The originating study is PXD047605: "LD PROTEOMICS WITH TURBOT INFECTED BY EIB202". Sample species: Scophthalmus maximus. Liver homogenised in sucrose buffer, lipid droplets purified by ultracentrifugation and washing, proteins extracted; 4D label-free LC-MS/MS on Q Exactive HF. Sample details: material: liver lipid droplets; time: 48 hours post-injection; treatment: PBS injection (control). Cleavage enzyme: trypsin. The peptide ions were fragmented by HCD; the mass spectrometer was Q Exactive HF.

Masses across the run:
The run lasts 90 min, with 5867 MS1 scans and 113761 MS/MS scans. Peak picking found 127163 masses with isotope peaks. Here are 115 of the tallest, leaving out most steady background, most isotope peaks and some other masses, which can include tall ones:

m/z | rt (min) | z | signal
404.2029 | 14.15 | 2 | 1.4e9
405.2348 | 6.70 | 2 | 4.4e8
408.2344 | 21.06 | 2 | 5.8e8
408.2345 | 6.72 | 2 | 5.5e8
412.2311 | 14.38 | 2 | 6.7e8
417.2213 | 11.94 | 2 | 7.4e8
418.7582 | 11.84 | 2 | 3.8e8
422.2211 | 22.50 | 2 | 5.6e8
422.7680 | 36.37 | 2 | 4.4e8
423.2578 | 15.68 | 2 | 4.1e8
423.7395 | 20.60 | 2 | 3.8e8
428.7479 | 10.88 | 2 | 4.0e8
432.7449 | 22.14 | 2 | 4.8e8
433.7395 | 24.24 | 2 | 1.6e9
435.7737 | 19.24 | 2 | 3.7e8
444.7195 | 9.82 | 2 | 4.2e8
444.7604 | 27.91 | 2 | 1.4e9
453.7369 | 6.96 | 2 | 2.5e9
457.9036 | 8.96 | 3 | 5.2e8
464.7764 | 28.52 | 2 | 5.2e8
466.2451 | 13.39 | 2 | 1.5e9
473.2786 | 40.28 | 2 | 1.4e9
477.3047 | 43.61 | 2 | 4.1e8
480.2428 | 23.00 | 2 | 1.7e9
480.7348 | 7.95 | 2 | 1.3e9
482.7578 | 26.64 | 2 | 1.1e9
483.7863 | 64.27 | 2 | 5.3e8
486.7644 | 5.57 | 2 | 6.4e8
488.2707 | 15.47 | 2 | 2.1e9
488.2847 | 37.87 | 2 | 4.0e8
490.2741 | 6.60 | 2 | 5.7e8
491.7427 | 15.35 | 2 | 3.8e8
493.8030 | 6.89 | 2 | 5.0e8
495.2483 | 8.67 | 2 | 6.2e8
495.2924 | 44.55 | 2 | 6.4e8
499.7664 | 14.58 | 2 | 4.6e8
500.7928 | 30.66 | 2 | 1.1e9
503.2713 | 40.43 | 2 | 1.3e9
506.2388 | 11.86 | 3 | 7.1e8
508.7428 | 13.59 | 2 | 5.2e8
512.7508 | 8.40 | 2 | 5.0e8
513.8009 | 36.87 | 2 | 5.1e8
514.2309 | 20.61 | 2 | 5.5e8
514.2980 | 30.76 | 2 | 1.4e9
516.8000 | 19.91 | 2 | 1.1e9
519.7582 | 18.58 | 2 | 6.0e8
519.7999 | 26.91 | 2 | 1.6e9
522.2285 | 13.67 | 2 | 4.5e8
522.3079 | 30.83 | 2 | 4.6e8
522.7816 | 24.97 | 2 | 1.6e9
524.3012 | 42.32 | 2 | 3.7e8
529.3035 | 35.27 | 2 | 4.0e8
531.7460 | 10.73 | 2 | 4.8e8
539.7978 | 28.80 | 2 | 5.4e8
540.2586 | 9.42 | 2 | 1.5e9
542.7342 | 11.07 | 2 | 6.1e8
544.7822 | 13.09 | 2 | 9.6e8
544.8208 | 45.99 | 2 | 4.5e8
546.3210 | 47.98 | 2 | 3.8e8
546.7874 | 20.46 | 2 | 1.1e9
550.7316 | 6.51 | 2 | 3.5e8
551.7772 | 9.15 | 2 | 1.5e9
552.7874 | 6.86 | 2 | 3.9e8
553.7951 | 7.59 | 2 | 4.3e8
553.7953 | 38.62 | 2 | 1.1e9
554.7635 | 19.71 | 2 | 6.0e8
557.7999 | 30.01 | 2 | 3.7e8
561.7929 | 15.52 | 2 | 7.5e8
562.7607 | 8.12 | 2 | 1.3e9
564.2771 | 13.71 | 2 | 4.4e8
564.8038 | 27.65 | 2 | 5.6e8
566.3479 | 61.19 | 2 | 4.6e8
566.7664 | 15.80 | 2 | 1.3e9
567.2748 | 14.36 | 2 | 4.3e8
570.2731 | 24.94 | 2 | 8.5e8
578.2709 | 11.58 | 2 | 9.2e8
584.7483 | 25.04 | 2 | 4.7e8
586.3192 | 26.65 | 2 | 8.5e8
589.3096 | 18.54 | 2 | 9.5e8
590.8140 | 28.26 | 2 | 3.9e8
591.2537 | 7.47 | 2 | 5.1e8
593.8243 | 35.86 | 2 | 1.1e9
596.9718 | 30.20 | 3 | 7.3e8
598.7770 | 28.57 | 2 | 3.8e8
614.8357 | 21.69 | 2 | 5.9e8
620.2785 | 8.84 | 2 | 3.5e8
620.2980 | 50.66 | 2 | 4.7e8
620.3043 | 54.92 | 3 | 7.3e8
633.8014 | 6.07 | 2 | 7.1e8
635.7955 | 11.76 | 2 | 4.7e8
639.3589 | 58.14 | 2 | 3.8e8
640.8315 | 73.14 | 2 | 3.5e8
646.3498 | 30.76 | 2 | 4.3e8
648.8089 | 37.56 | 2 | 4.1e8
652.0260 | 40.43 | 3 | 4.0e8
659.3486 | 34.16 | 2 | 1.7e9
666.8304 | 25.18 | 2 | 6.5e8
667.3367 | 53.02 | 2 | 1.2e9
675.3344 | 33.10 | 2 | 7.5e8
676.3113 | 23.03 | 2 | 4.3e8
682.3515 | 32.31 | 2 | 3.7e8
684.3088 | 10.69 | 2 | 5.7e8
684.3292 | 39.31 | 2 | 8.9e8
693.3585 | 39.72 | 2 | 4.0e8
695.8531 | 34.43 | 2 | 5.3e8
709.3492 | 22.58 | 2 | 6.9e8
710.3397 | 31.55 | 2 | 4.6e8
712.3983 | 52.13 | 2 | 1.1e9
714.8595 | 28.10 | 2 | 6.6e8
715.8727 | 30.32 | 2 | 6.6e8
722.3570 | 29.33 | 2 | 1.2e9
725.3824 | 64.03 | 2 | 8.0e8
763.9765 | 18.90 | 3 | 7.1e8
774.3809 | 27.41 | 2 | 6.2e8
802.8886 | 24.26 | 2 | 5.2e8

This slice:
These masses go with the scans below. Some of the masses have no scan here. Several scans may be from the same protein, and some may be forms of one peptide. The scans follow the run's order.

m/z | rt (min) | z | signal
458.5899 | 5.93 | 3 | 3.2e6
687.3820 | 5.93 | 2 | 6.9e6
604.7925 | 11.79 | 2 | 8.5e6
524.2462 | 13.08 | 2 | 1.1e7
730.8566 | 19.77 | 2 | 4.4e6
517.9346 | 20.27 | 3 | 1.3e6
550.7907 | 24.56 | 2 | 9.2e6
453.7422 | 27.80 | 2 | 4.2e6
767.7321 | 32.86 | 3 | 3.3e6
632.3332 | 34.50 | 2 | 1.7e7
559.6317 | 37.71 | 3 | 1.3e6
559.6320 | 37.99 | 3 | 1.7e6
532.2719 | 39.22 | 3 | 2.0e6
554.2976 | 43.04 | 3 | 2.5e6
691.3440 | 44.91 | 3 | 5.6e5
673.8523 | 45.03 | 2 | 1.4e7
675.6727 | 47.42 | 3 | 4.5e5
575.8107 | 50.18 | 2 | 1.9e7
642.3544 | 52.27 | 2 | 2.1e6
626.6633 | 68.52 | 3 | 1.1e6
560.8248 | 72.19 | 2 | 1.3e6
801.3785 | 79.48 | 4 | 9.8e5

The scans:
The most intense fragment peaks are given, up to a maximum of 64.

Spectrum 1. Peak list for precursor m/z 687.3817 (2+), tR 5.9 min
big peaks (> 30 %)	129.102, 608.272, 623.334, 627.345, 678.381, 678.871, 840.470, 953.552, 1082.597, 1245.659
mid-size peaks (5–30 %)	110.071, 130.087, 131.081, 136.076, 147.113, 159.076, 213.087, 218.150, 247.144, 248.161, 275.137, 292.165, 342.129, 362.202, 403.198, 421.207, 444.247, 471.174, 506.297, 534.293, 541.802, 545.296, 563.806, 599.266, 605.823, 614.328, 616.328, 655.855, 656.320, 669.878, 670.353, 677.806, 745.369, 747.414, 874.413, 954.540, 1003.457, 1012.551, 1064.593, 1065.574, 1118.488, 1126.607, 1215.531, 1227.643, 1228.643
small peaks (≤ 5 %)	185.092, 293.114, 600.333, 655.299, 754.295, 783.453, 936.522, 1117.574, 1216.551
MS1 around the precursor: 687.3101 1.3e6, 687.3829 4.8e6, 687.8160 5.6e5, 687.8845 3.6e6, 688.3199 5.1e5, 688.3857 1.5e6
Best match: KYELGRPPANTK
P(correct): 0.99
Protein: 40S ribosomal protein S8 (F2P81_000277, A0A6A4TTW3)
Peak identities: [(129.102, "y1-H2O"), (130.087, "y1-NH3"), (136.076, "imm Y"), (147.113, "y1"), (248.161, "y2"), (275.137, "b2-NH3"), (292.165, "b2"), (293.114, "YE internal"), (362.202, "y3"), (403.198, "b3-H2O"), (421.207, "b3"), (506.297, "a4"), (534.293, "b4"), (541.802, "y10²⁺"), (563.806, "b10²⁺"), (614.328, "b11²⁺"), (623.334, "y11²⁺"), (627.345, "y6"), (678.381, "precursor-H2O²⁺"), (678.871, "precursor-NH3²⁺"), (747.414, "b6"), (783.453, "y7"), (840.470, "y8"), (936.522, "y9-NH3"), (953.552, "y9"), (1012.551, "b9"), (1064.593, "y10-H2O"), (1065.574, "y10-NH3"), (1082.597, "y10"), (1126.607, "b10"), (1227.643, "b11"), (1228.643, "y11-NH3"), (1245.659, "y11")]

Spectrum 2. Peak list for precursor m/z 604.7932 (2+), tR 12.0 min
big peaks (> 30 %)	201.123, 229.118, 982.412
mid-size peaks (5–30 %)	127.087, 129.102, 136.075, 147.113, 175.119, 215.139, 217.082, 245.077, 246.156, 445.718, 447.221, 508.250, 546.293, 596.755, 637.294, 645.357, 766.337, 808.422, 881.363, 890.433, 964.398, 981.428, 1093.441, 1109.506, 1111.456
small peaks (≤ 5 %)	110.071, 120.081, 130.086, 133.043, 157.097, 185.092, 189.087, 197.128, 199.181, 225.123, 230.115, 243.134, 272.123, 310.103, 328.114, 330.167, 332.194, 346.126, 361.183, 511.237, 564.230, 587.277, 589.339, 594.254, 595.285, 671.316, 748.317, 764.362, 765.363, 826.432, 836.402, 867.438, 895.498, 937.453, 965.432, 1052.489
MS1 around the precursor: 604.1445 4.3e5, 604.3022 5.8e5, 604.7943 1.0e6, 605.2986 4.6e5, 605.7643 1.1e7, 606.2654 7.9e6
Best match: VGDEYVVN[Deamidated]GQK
P(correct): 0.90
Protein: 40S ribosomal protein S8 (F2P81_000277, A0A6A4TTW3)
Peak identities: [(129.102, "a2"), (130.086, "y1-NH3"), (136.075, "imm Y"), (147.113, "y1"), (157.097, "b2"), (272.123, "b3"), (332.194, "y3"), (447.221, "y4"), (546.293, "y5"), (564.230, "b5"), (645.357, "y6"), (808.422, "y7"), (937.453, "y8"), (1052.489, "y9"), (1109.506, "y10")]

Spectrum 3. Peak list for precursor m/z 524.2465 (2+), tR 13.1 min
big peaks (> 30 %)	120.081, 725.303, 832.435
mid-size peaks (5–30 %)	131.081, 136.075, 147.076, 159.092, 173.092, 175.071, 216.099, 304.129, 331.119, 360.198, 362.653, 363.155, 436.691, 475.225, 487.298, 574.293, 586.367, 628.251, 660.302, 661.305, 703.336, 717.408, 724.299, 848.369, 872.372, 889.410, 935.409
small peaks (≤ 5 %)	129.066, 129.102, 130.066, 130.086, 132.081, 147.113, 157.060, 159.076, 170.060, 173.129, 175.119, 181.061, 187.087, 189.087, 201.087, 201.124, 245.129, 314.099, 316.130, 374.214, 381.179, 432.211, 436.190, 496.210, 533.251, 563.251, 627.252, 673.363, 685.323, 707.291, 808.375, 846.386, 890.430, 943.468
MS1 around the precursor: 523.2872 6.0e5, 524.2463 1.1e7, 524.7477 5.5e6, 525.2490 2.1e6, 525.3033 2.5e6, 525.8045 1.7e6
Best match: SAWEVDQGR
P(correct): 0.99
Protein: 40S ribosomal protein S8 (F2P81_000277, A0A6A4TTW3)
Peak identities: [(131.081, "a2"), (159.076, "b2"), (159.092, "imm W"), (175.119, "y1"), (360.198, "y3"), (475.225, "y4"), (574.293, "y5"), (685.323, "y6-H2O"), (703.336, "y6"), (889.410, "y7")]
Further peaks fit a co-eluting peptide: SQDMVIQAR (2+), giving b2 216.099, y3 374.214, y4 487.298, y5 586.367, y6 717.408, y7 832.435

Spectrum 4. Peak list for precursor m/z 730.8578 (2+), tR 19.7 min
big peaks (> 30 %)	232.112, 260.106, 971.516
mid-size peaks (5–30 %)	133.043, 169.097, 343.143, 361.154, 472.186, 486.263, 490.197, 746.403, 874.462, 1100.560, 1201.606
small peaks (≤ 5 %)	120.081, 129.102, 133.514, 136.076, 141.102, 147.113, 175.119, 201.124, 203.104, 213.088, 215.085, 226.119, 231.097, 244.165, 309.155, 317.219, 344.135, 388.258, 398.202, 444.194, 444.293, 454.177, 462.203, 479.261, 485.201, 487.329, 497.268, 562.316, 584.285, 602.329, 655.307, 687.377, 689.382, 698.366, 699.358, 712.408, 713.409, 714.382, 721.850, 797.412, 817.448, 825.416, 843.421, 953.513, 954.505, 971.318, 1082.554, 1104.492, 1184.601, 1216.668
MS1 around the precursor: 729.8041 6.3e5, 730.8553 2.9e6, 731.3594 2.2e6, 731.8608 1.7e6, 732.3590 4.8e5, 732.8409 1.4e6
Best match: C[Carbamidomethyl]VTEPGAGSDVAGLK
P(correct): 0.99
Protein: 40S ribosomal protein S8 (F2P81_000277, A0A6A4TTW3)
Peak identities: [(129.102, "y1-H2O"), (133.043, "a1"), (147.113, "y1"), (201.124, "VT internal"), (203.104, "TE-CO internal"), (213.088, "TE-H2O internal"), (226.119, "PGA internal"), (231.097, "TE internal"), (232.112, "a2"), (260.106, "b2"), (317.219, "y3"), (343.143, "b3-H2O"), (361.154, "b3"), (388.258, "y4"), (462.203, "a4"), (472.186, "b4-H2O"), (485.201, "PGAGSD internal"), (486.263, "y11²⁺"), (487.329, "y5"), (490.197, "b4"), (689.382, "y7"), (721.850, "precursor-H2O²⁺"), (746.403, "y8"), (817.448, "y9"), (874.462, "y10"), (953.513, "y11-H2O"), (971.516, "y11"), (1082.554, "y12-H2O"), (1100.560, "y12"), (1201.606, "y13")]

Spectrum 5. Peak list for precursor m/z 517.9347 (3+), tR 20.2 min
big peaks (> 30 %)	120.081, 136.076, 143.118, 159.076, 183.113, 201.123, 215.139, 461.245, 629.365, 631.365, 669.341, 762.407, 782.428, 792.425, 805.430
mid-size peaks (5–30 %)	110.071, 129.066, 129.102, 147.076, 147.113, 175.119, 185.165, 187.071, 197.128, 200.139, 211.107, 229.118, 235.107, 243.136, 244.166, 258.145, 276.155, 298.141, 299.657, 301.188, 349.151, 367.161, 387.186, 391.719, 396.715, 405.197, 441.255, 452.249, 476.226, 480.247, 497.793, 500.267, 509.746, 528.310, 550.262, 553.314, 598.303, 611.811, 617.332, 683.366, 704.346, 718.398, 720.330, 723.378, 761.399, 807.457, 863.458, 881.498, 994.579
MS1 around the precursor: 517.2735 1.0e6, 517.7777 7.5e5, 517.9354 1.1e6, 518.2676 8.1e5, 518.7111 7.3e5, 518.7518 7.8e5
Best match: DANEQLVLAHATNR
P(correct): 0.99
Protein: Cation efflux protein transmembrane domain-containing protein (slc30a6, A0A8D2ZSN4)
Peak identities: [(110.071, "imm H"), (159.076, "a2"), (175.119, "y1"), (187.071, "b2"), (299.657, "y5²⁺"), (391.719, "y7²⁺"), (441.255, "y8²⁺"), (461.245, "y4"), (497.793, "y9²⁺"), (553.314, "y10-NH3²⁺"), (598.303, "y5"), (617.332, "y11-H2O²⁺"), (669.341, "y6"), (683.366, "y12²⁺"), (782.428, "y7"), (881.498, "y8"), (994.579, "y9")]

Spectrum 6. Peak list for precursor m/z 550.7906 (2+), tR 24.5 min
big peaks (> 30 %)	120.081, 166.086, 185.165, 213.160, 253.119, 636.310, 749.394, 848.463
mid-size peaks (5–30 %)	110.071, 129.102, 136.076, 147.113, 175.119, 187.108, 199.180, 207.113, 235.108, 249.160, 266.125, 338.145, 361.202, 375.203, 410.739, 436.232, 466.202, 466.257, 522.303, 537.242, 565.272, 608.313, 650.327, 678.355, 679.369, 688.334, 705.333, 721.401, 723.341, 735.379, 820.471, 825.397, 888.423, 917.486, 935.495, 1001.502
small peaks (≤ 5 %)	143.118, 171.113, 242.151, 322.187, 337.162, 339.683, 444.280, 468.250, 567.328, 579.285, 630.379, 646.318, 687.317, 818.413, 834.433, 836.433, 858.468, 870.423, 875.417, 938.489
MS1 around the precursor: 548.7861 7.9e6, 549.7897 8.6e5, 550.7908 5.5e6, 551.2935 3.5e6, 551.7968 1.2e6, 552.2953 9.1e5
Best match: VIAEHQAVSF
P(correct): 0.99
Protein: 40S ribosomal protein S8 (F2P81_000277, A0A6A4TTW3)
Peak identities: [(110.071, "imm H"), (120.081, "imm F"), (143.118, "AV-CO internal"), (166.086, "y1"), (171.113, "AV internal"), (185.165, "a2"), (187.108, "VS internal"), (213.160, "b2"), (235.108, "y2-H2O"), (253.119, "y2"), (266.125, "HQ internal"), (337.162, "HQA internal"), (338.145, "AEH internal"), (339.683, "b6²⁺"), (375.203, "b7²⁺"), (436.232, "HQAV internal"), (466.202, "AEHQ internal"), (468.250, "b9²⁺"), (678.355, "b6"), (721.401, "a7"), (749.394, "b7"), (820.471, "a8"), (848.463, "b8"), (888.423, "y8"), (917.486, "b9-H2O"), (935.495, "b9"), (1001.502, "y9")]

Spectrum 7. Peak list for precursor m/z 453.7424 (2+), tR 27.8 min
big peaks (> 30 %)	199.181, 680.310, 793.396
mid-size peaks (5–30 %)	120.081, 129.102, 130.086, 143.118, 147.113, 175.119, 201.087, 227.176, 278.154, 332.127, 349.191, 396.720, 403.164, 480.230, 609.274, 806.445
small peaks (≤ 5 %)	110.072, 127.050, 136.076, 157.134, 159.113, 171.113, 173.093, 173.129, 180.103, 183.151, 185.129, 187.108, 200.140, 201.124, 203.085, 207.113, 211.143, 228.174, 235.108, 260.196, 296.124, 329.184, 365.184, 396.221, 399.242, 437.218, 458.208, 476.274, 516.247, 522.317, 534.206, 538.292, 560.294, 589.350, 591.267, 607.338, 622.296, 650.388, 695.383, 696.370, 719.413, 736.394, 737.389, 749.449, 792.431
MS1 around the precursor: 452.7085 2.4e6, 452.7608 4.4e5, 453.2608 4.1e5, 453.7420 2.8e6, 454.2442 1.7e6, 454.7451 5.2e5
Best match: LLAEMAMK
P(correct): 0.99
Protein: 40S ribosomal protein S8 (F2P81_000277, A0A6A4TTW3)
Peak identities: [(129.102, "y1-H2O"), (130.086, "y1-NH3"), (147.113, "y1"), (157.134, "LA-CO internal"), (173.093, "AE-CO internal"), (185.129, "LA internal"), (199.181, "a2"), (201.087, "AE internal"), (203.085, "MA internal"), (227.176, "b2"), (278.154, "y2"), (332.127, "AEM internal"), (349.191, "y3"), (403.164, "AEMA internal"), (480.230, "y4"), (591.267, "y5-H2O"), (609.274, "y5"), (680.310, "y6"), (793.396, "y7")]

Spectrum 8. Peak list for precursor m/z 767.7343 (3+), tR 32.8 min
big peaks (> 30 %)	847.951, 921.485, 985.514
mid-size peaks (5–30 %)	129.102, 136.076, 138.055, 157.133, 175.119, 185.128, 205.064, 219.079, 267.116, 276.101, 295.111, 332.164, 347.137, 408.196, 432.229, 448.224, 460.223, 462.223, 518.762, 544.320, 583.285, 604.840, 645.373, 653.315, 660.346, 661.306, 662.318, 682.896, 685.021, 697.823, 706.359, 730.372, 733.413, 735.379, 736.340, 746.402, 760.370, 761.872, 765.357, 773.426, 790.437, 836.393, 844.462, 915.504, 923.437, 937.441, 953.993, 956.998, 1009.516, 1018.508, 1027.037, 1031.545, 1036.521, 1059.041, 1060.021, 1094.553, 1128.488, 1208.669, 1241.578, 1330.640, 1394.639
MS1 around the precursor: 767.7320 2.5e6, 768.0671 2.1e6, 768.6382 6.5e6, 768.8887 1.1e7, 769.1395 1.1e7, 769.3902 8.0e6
Best match: IAM[Oxidation]GAFDNTRPPVAAGATGLAQR
P(correct): 0.99
Protein: 40S ribosomal protein S8 (F2P81_000277, A0A6A4TTW3)
Peak identities: [(157.133, "a2"), (175.119, "y1"), (185.128, "b2"), (205.064, "M[Oxidation]G internal"), (219.079, "AM[Oxidation] internal"), (276.101, "AM[Oxidation]G internal"), (332.164, "b3"), (347.137, "AM[Oxidation]GA internal"), (432.229, "a5"), (460.223, "b5"), (544.320, "y5"), (604.840, "y13²⁺"), (645.373, "y6"), (682.896, "y14²⁺"), (706.359, "y21³⁺"), (733.413, "y15²⁺"), (746.402, "precursor-CH4SO³⁺"), (773.426, "y8"), (790.437, "y16²⁺"), (844.462, "y9"), (847.951, "y17²⁺"), (915.504, "y10"), (921.485, "y18²⁺"), (956.998, "y19²⁺"), (985.514, "y20²⁺"), (1027.037, "y21-CH4SO²⁺"), (1059.041, "y21²⁺"), (1094.553, "y22²⁺"), (1208.669, "y13")]
Further peaks fit a co-eluting peptide: ALSDHHVYLEGTLLKPNM[Oxidation]VTAGQAC[Carbamidomethyl]TTK (4+), giving b6 661.306, b7 760.370, y7 765.357, y8 836.393, b8 923.437, y9 937.441, b9 1036.521, y13 1394.639

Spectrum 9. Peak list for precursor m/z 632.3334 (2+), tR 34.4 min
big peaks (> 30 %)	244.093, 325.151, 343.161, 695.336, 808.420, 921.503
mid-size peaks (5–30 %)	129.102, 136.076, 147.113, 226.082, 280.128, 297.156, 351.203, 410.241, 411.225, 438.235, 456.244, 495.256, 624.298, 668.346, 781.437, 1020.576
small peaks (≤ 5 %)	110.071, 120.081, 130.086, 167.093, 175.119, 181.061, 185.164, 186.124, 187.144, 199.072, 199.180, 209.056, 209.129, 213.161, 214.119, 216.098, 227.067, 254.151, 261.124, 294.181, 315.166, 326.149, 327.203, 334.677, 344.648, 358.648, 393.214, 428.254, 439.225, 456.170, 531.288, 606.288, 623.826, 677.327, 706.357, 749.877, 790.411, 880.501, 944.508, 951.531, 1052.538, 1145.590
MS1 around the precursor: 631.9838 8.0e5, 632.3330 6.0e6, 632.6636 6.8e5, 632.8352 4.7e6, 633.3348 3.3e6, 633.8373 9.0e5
Best match: ENVLIAEGSGFK
P(correct): 0.99
Protein: 40S ribosomal protein S8 (F2P81_000277, A0A6A4TTW3)
Peak identities: [(120.081, "imm F"), (129.102, "y1-H2O"), (130.086, "y1-NH3"), (147.113, "y1"), (185.164, "VL-CO internal"), (186.124, "NV-CO internal"), (213.161, "VL internal"), (214.119, "NV internal"), (216.098, "a2"), (226.082, "b2-H2O"), (227.067, "b2-NH3"), (244.093, "b2"), (294.181, "y2"), (315.166, "a3"), (325.151, "b3-H2O"), (327.203, "NVL internal"), (343.161, "b3"), (351.203, "y3"), (428.254, "a4"), (438.235, "y4"), (456.244, "b4"), (495.256, "y5"), (606.288, "y6-H2O"), (624.298, "y6"), (677.327, "y7-H2O"), (695.336, "y7"), (790.411, "y8-H2O"), (808.420, "y8"), (921.503, "y9"), (1020.576, "y10")]

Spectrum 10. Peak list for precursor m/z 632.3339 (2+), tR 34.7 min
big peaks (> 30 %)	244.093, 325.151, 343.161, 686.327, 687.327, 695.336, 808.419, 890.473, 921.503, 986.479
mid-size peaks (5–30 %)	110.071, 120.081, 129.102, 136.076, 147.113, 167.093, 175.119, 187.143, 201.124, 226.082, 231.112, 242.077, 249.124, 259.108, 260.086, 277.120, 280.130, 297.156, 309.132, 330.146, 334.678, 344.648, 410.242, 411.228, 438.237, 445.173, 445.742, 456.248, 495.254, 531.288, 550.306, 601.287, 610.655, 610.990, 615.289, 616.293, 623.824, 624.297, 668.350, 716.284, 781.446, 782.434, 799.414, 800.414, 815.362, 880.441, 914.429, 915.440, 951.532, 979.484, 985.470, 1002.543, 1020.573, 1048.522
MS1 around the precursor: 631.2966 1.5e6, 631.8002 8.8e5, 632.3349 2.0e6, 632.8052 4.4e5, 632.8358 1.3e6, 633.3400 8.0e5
The same precursor as scan 9 and at about the same time. Shared peaks include scan 9's y1, y4, y5, y6, y7, y8, y9 and y10.
Best match: ENVLIAEGSGFK
P(correct): 0.99
Protein: 40S ribosomal protein S8 (F2P81_000277, A0A6A4TTW3)
Peak identities: [(120.081, "imm F"), (129.102, "y1-H2O"), (147.113, "y1"), (226.082, "b2-H2O"), (244.093, "b2"), (325.151, "b3-H2O"), (343.161, "b3"), (438.237, "y4"), (456.248, "b4"), (495.254, "y5"), (623.824, "precursor-NH3²⁺"), (624.297, "y6"), (695.336, "y7"), (808.419, "y8"), (921.503, "y9"), (1020.573, "y10")]
Further peaks fit a co-eluting peptide: EFADIAYNYR (2+), giving y1 175.119, b2 277.120, y4 615.289, y5 686.327, y6 799.414, y8 985.470

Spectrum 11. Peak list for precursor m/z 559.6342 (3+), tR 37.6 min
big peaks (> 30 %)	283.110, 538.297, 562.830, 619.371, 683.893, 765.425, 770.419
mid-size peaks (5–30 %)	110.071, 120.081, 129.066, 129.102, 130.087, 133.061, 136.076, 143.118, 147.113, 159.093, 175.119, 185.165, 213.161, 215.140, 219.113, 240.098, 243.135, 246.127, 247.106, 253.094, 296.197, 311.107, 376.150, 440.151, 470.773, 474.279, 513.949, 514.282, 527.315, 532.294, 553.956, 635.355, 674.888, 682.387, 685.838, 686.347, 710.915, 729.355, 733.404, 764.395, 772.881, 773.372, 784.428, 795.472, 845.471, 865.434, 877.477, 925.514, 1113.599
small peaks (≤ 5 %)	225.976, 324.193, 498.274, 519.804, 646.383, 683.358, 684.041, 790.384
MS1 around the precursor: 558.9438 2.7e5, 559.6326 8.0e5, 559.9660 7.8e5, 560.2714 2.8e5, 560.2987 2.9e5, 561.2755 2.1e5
Best match: M[Oxidation]YELALRPIEGNVR
P(correct): 0.99
Protein: Neuronal PAS domain-containing protein 1 (F2P81_017150, A0A6A4SCU9)
Peak identities: [(136.076, "imm Y"), (175.119, "y1"), (215.140, "EL-CO internal"), (243.135, "EL internal"), (247.106, "b2-CH4SO"), (283.110, "a2"), (311.107, "b2"), (376.150, "b3-CH4SO"), (440.151, "b3"), (470.773, "y8²⁺"), (527.315, "y9²⁺"), (538.297, "precursor-CH4SO³⁺"), (553.956, "precursor-NH3³⁺"), (562.830, "y10²⁺"), (619.371, "y11²⁺"), (674.888, "y12-H2O²⁺"), (683.893, "y12²⁺"), (765.425, "y13²⁺"), (784.428, "y7")]

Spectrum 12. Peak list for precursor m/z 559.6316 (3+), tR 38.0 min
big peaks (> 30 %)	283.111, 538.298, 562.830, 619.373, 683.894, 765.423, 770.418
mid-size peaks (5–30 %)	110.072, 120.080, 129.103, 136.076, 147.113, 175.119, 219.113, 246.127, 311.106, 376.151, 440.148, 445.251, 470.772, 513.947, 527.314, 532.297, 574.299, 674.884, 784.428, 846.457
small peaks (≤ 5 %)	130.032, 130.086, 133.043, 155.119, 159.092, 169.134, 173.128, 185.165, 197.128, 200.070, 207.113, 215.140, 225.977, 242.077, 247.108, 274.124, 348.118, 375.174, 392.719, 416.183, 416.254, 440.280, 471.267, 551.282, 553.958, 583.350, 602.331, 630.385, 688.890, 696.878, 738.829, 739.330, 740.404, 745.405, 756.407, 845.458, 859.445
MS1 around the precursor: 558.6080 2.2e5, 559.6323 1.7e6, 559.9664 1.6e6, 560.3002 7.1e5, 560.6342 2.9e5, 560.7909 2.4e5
The same precursor as scan 11 and at about the same time. The peaks in common include scan 11's y1, y7, y8²⁺, y9²⁺, y10²⁺, y11²⁺, y12²⁺ and y13²⁺.
Best match: M[Oxidation]YELALRPIEGNVR
P(correct): 0.99
Protein: Neuronal PAS domain-containing protein 1 (F2P81_017150, A0A6A4SCU9)
Peak identities: [(136.076, "imm Y"), (175.119, "y1"), (247.108, "b2-CH4SO"), (283.111, "a2"), (311.106, "b2"), (376.151, "b3-CH4SO"), (392.719, "y7²⁺"), (440.148, "b3"), (445.251, "y4"), (470.772, "y8²⁺"), (527.314, "y9²⁺"), (538.298, "precursor-CH4SO³⁺"), (553.958, "precursor-NH3³⁺"), (562.830, "y10²⁺"), (574.299, "y5"), (619.373, "y11²⁺"), (674.884, "y12-H2O²⁺"), (683.894, "y12²⁺"), (765.423, "y13²⁺"), (784.428, "y7")]

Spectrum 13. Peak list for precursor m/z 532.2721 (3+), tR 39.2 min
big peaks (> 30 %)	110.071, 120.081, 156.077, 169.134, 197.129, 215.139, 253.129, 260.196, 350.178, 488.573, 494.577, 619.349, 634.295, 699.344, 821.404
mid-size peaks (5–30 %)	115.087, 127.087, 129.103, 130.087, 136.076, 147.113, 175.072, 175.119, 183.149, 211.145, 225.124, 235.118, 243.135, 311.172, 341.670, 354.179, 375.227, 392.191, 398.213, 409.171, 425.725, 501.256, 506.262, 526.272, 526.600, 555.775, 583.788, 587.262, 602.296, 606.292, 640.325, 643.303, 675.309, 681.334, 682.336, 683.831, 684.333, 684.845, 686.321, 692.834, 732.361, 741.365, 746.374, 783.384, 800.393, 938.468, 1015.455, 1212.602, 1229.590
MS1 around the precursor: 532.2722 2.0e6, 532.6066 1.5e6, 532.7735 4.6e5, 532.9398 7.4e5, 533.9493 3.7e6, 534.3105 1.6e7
Best match: LPVNSFHTPTFTPH
P(correct): 0.99
Protein: Neuronal PAS domain-containing protein 1 (F2P81_017150, A0A6A4SCU9)
Peak identities: [(110.071, "imm H"), (120.081, "imm F"), (156.077, "y1"), (169.134, "PV-CO internal"), (183.149, "a2"), (197.129, "PV internal"), (211.145, "b2"), (235.118, "y2-H2O"), (253.129, "y2"), (311.172, "PVN internal"), (350.178, "y6²⁺"), (354.179, "y3"), (398.213, "b7²⁺"), (494.577, "y13³⁺"), (526.272, "precursor-H2O³⁺"), (526.600, "precursor-NH3³⁺"), (602.296, "y5"), (634.295, "y11-H2O²⁺"), (643.303, "y11²⁺"), (681.334, "y6-H2O"), (682.336, "PVNSFH internal"), (683.831, "y12-H2O²⁺"), (684.333, "y12-NH3²⁺"), (692.834, "y12²⁺"), (699.344, "y6"), (732.361, "y13-H2O²⁺"), (741.365, "y13²⁺"), (800.393, "y7")]

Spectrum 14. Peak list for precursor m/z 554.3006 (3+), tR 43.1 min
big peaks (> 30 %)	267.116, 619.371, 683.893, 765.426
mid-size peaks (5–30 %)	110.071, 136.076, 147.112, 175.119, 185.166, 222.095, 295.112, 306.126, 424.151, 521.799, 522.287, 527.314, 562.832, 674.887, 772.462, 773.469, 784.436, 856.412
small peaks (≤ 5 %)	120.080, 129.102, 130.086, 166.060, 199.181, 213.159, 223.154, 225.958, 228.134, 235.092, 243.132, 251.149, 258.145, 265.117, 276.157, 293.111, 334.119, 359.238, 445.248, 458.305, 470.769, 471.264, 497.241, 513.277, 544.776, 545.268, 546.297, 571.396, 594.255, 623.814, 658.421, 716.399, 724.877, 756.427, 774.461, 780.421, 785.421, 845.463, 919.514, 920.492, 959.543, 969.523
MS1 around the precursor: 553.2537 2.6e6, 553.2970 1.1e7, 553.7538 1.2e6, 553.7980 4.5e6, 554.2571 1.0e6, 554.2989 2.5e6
Against scan 12, this peptide measures about 15.99 Da lighter. The peaks in common include scan 12's y4, y7, y8²⁺, y9²⁺, y10²⁺, y11²⁺, y12²⁺ and y13²⁺. Moved by the same mass: scan 12's b2 to 295.112, b3 to 424.151.
Best match: MYELALRPIEGNVR
P(correct): 0.99
Protein: Neuronal PAS domain-containing protein 1 (F2P81_017150, A0A6A4SCU9)
Peak identities: [(136.076, "imm Y"), (175.119, "y1"), (243.132, "EL internal"), (265.117, "YE-CO internal"), (267.116, "a2"), (293.111, "YE internal"), (295.112, "b2"), (424.151, "b3"), (445.248, "y4"), (470.769, "y8²⁺"), (527.314, "y9²⁺"), (562.832, "y10²⁺"), (619.371, "y11²⁺"), (674.887, "y12-H2O²⁺"), (683.893, "y12²⁺"), (756.427, "y13-H2O²⁺"), (765.426, "y13²⁺"), (784.436, "y7")]

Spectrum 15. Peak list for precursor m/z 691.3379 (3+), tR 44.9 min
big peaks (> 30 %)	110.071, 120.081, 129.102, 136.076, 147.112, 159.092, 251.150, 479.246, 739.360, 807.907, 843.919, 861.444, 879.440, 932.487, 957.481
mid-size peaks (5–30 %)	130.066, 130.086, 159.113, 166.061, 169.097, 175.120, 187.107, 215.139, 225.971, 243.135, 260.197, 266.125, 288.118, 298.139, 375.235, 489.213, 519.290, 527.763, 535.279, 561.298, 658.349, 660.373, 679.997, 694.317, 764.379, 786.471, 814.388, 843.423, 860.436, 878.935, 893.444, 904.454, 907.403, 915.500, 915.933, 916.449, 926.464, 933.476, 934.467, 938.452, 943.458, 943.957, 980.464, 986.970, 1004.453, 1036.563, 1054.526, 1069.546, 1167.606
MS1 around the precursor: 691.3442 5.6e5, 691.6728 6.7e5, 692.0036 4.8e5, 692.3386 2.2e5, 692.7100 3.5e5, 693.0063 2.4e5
Best match: VSEAASSSWLQEHVADLSR
P(correct): 0.99
Protein: Cation efflux protein transmembrane domain-containing protein (slc30a6, A0A8D2ZSN4)
Peak identities: [(110.071, "imm H"), (159.092, "imm W"), (159.113, "a2"), (169.097, "b2-H2O"), (175.120, "y1"), (187.107, "b2"), (288.118, "SEA internal"), (298.139, "b3-H2O"), (375.235, "y3"), (527.763, "y9²⁺"), (561.298, "y5"), (660.373, "y6"), (764.379, "y13²⁺"), (807.907, "y14²⁺"), (843.423, "y15²⁺"), (843.919, "y15²⁺ isotope"), (878.935, "y16²⁺"), (879.440, "y16²⁺ isotope"), (926.464, "y8"), (934.467, "y17-H2O²⁺"), (943.458, "y17²⁺"), (943.957, "y17²⁺ isotope"), (986.970, "y18²⁺"), (1054.526, "y9"), (1167.606, "y10")]

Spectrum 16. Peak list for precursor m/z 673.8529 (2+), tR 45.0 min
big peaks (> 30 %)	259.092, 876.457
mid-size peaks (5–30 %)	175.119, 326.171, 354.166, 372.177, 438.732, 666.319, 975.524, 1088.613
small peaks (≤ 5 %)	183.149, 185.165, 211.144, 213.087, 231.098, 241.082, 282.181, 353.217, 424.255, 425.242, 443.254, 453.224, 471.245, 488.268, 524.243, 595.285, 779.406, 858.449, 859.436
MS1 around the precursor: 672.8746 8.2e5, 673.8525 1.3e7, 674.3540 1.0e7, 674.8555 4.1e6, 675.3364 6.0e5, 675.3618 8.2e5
Best match: EEIVPLAAAYDR
P(correct): 0.99
Protein: 40S ribosomal protein S8 (F2P81_000277, A0A6A4TTW3)
Peak identities: [(175.119, "y1"), (183.149, "PL-CO internal"), (211.144, "PL internal"), (231.098, "a2"), (241.082, "b2-H2O"), (259.092, "b2"), (282.181, "PLA internal"), (353.217, "PLAA internal"), (354.166, "b3-H2O"), (372.177, "b3"), (424.255, "PLAAA internal"), (438.732, "y8²⁺"), (443.254, "a4"), (471.245, "b4"), (488.268, "y9²⁺"), (524.243, "y4"), (595.285, "y5"), (666.319, "y6"), (779.406, "y7"), (858.449, "y8-H2O"), (859.436, "y8-NH3"), (876.457, "y8"), (975.524, "y9"), (1088.613, "y10")]

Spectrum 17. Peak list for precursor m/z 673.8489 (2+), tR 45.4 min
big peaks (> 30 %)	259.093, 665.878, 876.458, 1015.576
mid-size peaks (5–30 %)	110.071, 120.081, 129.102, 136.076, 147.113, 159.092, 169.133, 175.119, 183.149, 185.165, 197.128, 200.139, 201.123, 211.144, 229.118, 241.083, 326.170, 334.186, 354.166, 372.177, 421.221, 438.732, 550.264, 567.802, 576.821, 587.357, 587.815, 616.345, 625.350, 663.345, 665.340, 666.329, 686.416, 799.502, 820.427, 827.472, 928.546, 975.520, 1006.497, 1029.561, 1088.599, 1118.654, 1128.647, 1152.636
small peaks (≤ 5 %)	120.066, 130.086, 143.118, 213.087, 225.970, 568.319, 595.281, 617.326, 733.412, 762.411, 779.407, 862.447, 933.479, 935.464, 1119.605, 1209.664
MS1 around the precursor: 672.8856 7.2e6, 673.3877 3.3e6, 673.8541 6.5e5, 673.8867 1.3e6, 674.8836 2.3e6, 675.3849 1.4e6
Same precursor as scan 16 and at about the same time. The peaks in common include that scan's y1, y5, y6, y7, y8, y8²⁺, y9 and y10.
Best match: EEIVPLAAAYDR
P(correct): 0.99
Protein: 40S ribosomal protein S8 (F2P81_000277, A0A6A4TTW3)
Peak identities: [(136.076, "imm Y"), (175.119, "y1"), (241.083, "b2-H2O"), (259.093, "b2"), (354.166, "b3-H2O"), (372.177, "b3"), (438.732, "y8²⁺"), (595.281, "y5"), (665.340, "precursor-NH3²⁺"), (666.329, "y6"), (779.407, "y7"), (876.458, "y8"), (975.520, "y9"), (1088.599, "y10")]

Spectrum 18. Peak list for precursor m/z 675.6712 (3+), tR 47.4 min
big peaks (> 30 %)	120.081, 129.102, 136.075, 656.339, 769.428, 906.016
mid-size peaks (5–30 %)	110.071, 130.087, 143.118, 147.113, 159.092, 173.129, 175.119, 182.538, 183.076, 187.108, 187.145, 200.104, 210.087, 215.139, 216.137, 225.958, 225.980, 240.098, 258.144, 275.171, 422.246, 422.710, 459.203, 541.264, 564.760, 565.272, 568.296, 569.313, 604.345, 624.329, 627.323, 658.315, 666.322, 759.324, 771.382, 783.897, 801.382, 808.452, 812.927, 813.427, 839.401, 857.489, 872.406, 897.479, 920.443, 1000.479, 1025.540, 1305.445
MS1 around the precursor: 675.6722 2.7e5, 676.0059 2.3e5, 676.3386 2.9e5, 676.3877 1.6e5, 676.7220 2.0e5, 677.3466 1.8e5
Best match: AQMQHYLQQQISFFQK
P(correct): 0.99
Protein: Sorting nexin (SMAX5B_010329, A0A2U9BTB1)
Peak identities: [(110.071, "imm H"), (120.081, "imm F"), (129.102, "y1-H2O"), (130.087, "y1-NH3"), (136.075, "imm Y"), (147.113, "y1"), (183.076, "b2-NH3"), (200.104, "b2"), (258.144, "y2-NH3"), (275.171, "y2"), (422.246, "y3"), (459.203, "b4"), (564.760, "b9²⁺"), (568.296, "y9-H2O²⁺"), (569.313, "y4"), (656.339, "y5"), (759.324, "b6"), (769.428, "y6"), (783.897, "y12²⁺"), (872.406, "b7"), (897.479, "y7"), (1000.479, "b8"), (1025.540, "y8")]

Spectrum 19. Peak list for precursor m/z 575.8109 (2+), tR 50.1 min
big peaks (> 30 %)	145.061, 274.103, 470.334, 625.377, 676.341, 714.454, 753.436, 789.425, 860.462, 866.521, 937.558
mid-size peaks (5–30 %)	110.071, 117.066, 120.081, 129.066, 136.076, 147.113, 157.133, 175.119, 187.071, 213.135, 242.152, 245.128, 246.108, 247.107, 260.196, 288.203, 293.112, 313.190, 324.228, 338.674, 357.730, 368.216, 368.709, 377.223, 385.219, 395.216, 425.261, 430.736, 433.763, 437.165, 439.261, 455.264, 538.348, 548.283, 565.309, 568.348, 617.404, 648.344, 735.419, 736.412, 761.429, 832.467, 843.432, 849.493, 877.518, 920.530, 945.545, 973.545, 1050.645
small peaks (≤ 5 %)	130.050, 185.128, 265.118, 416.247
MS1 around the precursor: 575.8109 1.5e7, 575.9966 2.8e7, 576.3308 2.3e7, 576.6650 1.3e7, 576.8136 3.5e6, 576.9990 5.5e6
Best match: SGEYPFPIIK
P(correct): 0.99
Protein: 40S ribosomal protein S8 (F2P81_000277, A0A6A4TTW3)
Peak identities: [(117.066, "a2"), (120.081, "imm F"), (136.076, "imm Y"), (145.061, "b2"), (147.113, "y1"), (246.108, "a3"), (260.196, "y2"), (274.103, "b3"), (324.228, "PII internal"), (357.730, "y6²⁺"), (437.165, "b4"), (439.261, "y7²⁺"), (455.264, "PFPI internal"), (470.334, "y4"), (568.348, "PFPII internal"), (617.404, "y5"), (714.454, "y6"), (877.518, "y7")]
Further peaks fit a co-eluting peptide: RLDYQIALQSLHLR (3+), giving y1 175.119, y2 288.203, b3 385.219, y3 425.261, y4 538.348, b4 548.283, y5 625.377, b5 676.341, y6 753.436, b6 789.425, b7 860.462, y7 866.521, y8 937.558, b8 973.545, y9 1050.645

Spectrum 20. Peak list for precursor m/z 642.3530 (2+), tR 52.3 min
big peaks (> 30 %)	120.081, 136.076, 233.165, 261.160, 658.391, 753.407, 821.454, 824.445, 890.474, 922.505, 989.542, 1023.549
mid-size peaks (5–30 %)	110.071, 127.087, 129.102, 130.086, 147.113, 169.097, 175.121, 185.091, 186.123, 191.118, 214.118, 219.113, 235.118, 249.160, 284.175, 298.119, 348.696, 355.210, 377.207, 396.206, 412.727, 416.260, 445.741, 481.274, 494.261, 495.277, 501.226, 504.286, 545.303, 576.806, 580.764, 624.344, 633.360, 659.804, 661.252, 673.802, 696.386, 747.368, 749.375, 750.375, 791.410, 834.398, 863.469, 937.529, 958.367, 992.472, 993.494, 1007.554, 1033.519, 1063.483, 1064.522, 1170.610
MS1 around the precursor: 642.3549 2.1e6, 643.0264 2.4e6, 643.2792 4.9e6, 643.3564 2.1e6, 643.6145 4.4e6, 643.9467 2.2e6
Best match: LFTTYLELQR
P(correct): 0.99
Protein: Lysophosphatidylcholine acyltransferase 2 (LPCAT2, A0A6A4TBR9)
Peak identities: [(120.081, "imm F"), (136.076, "imm Y"), (175.121, "y1"), (233.165, "a2"), (261.160, "b2"), (416.260, "y3"), (545.303, "y4"), (576.806, "y9-H2O²⁺"), (633.360, "precursor-H2O²⁺"), (658.391, "y5"), (821.454, "y6"), (922.505, "y7"), (1023.549, "y8"), (1170.610, "y9")]
Further peaks fit a co-eluting peptide: VPSIHAIGDVIAGPMLAHK (3+), giving y1 147.113, y2 284.175, y3 355.210, y6 696.386, y7 753.407, y8 824.445, b9 890.474, y9 937.529, b10 989.542

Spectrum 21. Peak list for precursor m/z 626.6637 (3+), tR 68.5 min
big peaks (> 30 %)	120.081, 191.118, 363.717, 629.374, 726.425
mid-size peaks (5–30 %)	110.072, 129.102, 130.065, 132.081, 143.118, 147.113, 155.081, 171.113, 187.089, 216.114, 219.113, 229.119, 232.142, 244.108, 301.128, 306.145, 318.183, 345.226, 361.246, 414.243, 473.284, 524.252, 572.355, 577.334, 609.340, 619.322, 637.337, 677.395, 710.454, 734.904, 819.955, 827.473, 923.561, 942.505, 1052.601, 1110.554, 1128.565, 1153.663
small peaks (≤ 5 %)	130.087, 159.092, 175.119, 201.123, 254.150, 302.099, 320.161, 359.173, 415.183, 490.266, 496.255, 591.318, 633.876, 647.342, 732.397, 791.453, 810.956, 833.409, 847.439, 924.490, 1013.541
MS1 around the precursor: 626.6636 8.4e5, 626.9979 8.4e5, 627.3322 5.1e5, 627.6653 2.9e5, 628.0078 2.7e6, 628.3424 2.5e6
Best match: AFTGFILDADTPGVQIGR
P(correct): 0.99
Protein: 40S ribosomal protein S8 (F2P81_000277, A0A6A4TTW3)
Peak identities: [(120.081, "imm F"), (143.118, "IG-CO internal"), (155.081, "PG internal"), (171.113, "IG internal"), (175.119, "y1"), (191.118, "a2"), (201.123, "LD-CO internal"), (219.113, "b2"), (229.119, "LD internal"), (232.142, "y2"), (254.150, "PGV internal"), (302.099, "DAD internal"), (306.145, "FTG internal"), (318.183, "GFI internal"), (320.161, "b3"), (345.226, "y3"), (359.173, "b4-H2O"), (363.717, "y7²⁺"), (414.243, "y8²⁺"), (415.183, "LDAD internal"), (473.284, "y4"), (496.255, "a5"), (524.252, "b5"), (572.355, "y5"), (609.340, "a6"), (619.322, "b6-H2O"), (629.374, "y6"), (637.337, "b6"), (726.425, "y7"), (827.473, "y8"), (847.439, "b8-H2O"), (924.490, "y9-H2O"), (942.505, "y9"), (1013.541, "y10"), (1110.554, "y11-H2O"), (1128.565, "y11")]

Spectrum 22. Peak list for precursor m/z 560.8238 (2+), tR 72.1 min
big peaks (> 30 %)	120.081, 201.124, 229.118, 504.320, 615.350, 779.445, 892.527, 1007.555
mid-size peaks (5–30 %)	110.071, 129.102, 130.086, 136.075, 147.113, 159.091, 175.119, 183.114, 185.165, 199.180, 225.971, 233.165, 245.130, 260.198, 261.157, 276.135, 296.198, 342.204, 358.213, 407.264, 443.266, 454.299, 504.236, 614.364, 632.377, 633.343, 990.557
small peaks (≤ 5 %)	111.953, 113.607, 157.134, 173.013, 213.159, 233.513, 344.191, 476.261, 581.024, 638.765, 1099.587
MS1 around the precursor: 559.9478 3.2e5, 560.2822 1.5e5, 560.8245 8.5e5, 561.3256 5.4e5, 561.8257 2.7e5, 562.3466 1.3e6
Best match: IDLFQPFLK
P(correct): 0.99
Protein: Neuronal PAS domain-containing protein 1 (F2P81_017150, A0A6A4SCU9)
Peak identities: [(120.081, "imm F"), (129.102, "y1-H2O"), (130.086, "y1-NH3"), (147.113, "y1"), (201.124, "a2"), (229.118, "b2"), (245.130, "PF internal"), (260.198, "y2"), (276.135, "FQ internal"), (342.204, "b3"), (358.213, "PFL internal"), (407.264, "y3"), (504.320, "y4"), (615.350, "y5-NH3"), (632.377, "y5"), (779.445, "y6"), (892.527, "y7"), (1007.555, "y8")]

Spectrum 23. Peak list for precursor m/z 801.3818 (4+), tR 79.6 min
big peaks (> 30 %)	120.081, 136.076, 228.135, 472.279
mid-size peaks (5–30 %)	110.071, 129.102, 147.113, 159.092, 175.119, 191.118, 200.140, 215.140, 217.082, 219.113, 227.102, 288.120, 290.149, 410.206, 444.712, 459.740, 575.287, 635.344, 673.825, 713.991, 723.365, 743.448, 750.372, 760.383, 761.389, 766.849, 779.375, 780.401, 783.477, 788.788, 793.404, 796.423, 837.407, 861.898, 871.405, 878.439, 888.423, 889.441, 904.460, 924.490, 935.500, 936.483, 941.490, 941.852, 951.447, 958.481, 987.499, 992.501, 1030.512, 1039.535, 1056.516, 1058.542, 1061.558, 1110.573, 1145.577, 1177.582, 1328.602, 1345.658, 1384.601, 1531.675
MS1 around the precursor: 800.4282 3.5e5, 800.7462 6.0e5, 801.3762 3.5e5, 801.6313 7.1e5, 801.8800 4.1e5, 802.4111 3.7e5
Best match: AFAGDIANQVATDAVQVFGGN[Deamidated]GFNSDYPVEK
P(correct): 0.90
Protein: 40S ribosomal protein S8 (F2P81_000277, A0A6A4TTW3)
Peak identities: [(120.081, "imm F"), (129.102, "y1-H2O"), (136.076, "imm Y"), (147.113, "y1"), (191.118, "a2"), (200.140, "QV-CO internal"), (217.082, "TD internal"), (219.113, "b2"), (228.135, "QV internal"), (288.120, "ATD internal"), (290.149, "b3"), (410.206, "y7-H2O²⁺"), (472.279, "y4"), (575.287, "b6"), (635.344, "y5"), (750.372, "y6"), (837.407, "y7"), (871.405, "b9-NH3"), (888.423, "b9"), (951.447, "y8"), (987.499, "b10"), (1058.542, "b11"), (1328.602, "b14-NH3"), (1345.658, "b14"), (1384.601, "y13"), (1531.675, "y14")]

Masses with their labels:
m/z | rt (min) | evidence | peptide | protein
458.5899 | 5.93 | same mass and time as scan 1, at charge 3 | KYELGRPPANTK | 40S ribosomal protein S8 (A0A6A4TTW3)
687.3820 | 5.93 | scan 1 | KYELGRPPANTK | 40S ribosomal protein S8 (A0A6A4TTW3)
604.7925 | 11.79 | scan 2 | VGDEYVVN[Deamidated]GQK | 40S ribosomal protein S8 (A0A6A4TTW3)
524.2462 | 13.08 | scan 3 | SAWEVDQGR | 40S ribosomal protein S8 (A0A6A4TTW3)
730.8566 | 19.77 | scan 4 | C[Carbamidomethyl]VTEPGAGSDVAGLK | 40S ribosomal protein S8 (A0A6A4TTW3)
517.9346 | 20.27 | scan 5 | DANEQLVLAHATNR | slc30a6
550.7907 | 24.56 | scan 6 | VIAEHQAVSF | 40S ribosomal protein S8 (A0A6A4TTW3)
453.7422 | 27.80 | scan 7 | LLAEMAMK | 40S ribosomal protein S8 (A0A6A4TTW3)
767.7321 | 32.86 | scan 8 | IAM[Oxidation]GAFDNTRPPVAAGATGLAQR | 40S ribosomal protein S8 (A0A6A4TTW3)
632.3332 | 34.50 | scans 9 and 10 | ENVLIAEGSGFK | 40S ribosomal protein S8 (A0A6A4TTW3)
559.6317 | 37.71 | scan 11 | M[Oxidation]YELALRPIEGNVR | Neuronal PAS domain-containing protein 1 (A0A6A4SCU9)
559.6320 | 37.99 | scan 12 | M[Oxidation]YELALRPIEGNVR | Neuronal PAS domain-containing protein 1 (A0A6A4SCU9)
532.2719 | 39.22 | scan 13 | LPVNSFHTPTFTPH | Neuronal PAS domain-containing protein 1 (A0A6A4SCU9)
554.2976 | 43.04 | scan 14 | MYELALRPIEGNVR | Neuronal PAS domain-containing protein 1 (A0A6A4SCU9)
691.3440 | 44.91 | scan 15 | VSEAASSSWLQEHVADLSR | slc30a6
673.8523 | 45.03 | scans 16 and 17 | EEIVPLAAAYDR | 40S ribosomal protein S8 (A0A6A4TTW3)
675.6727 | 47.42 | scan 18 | AQMQHYLQQQISFFQK | Sorting nexin (A0A2U9BTB1)
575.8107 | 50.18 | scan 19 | SGEYPFPIIK | 40S ribosomal protein S8 (A0A6A4TTW3)
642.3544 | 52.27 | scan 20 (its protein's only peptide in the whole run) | LFTTYLELQR | LPCAT2 (rests on one peptide)
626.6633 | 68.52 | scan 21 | AFTGFILDADTPGVQIGR | 40S ribosomal protein S8 (A0A6A4TTW3)
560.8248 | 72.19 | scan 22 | IDLFQPFLK | Neuronal PAS domain-containing protein 1 (A0A6A4SCU9)
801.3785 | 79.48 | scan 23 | AFAGDIANQVATDAVQVFGGN[Deamidated]GFNSDYPVEK | 40S ribosomal protein S8 (A0A6A4TTW3)

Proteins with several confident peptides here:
- Scans 1, 2, 3, 4, 6, 7, 8, 9, 10, 16, 17, 19, 21 and 23: 12 peptides of 40S ribosomal protein S8 (F2P81_000277, A0A6A4TTW3). These scans cover residues 26-37, 191-212, 292-306, 312-322, 351-368, 393-427, 445-462, 473-481 and 492-522 of its 554 residues.
- Scans 5 and 15: 2 peptides of Cation efflux protein transmembrane domain-containing protein (slc30a6, A0A8D2ZSN4). These scans cover residues 268-286 and 411-424 of its 595 residues.
- Scans 11, 12, 13, 14 and 22: 3 peptides of Neuronal PAS domain-containing protein 1 (F2P81_017150, A0A6A4SCU9). These scans cover residues 632-659 and 956-964 of its 2349 residues.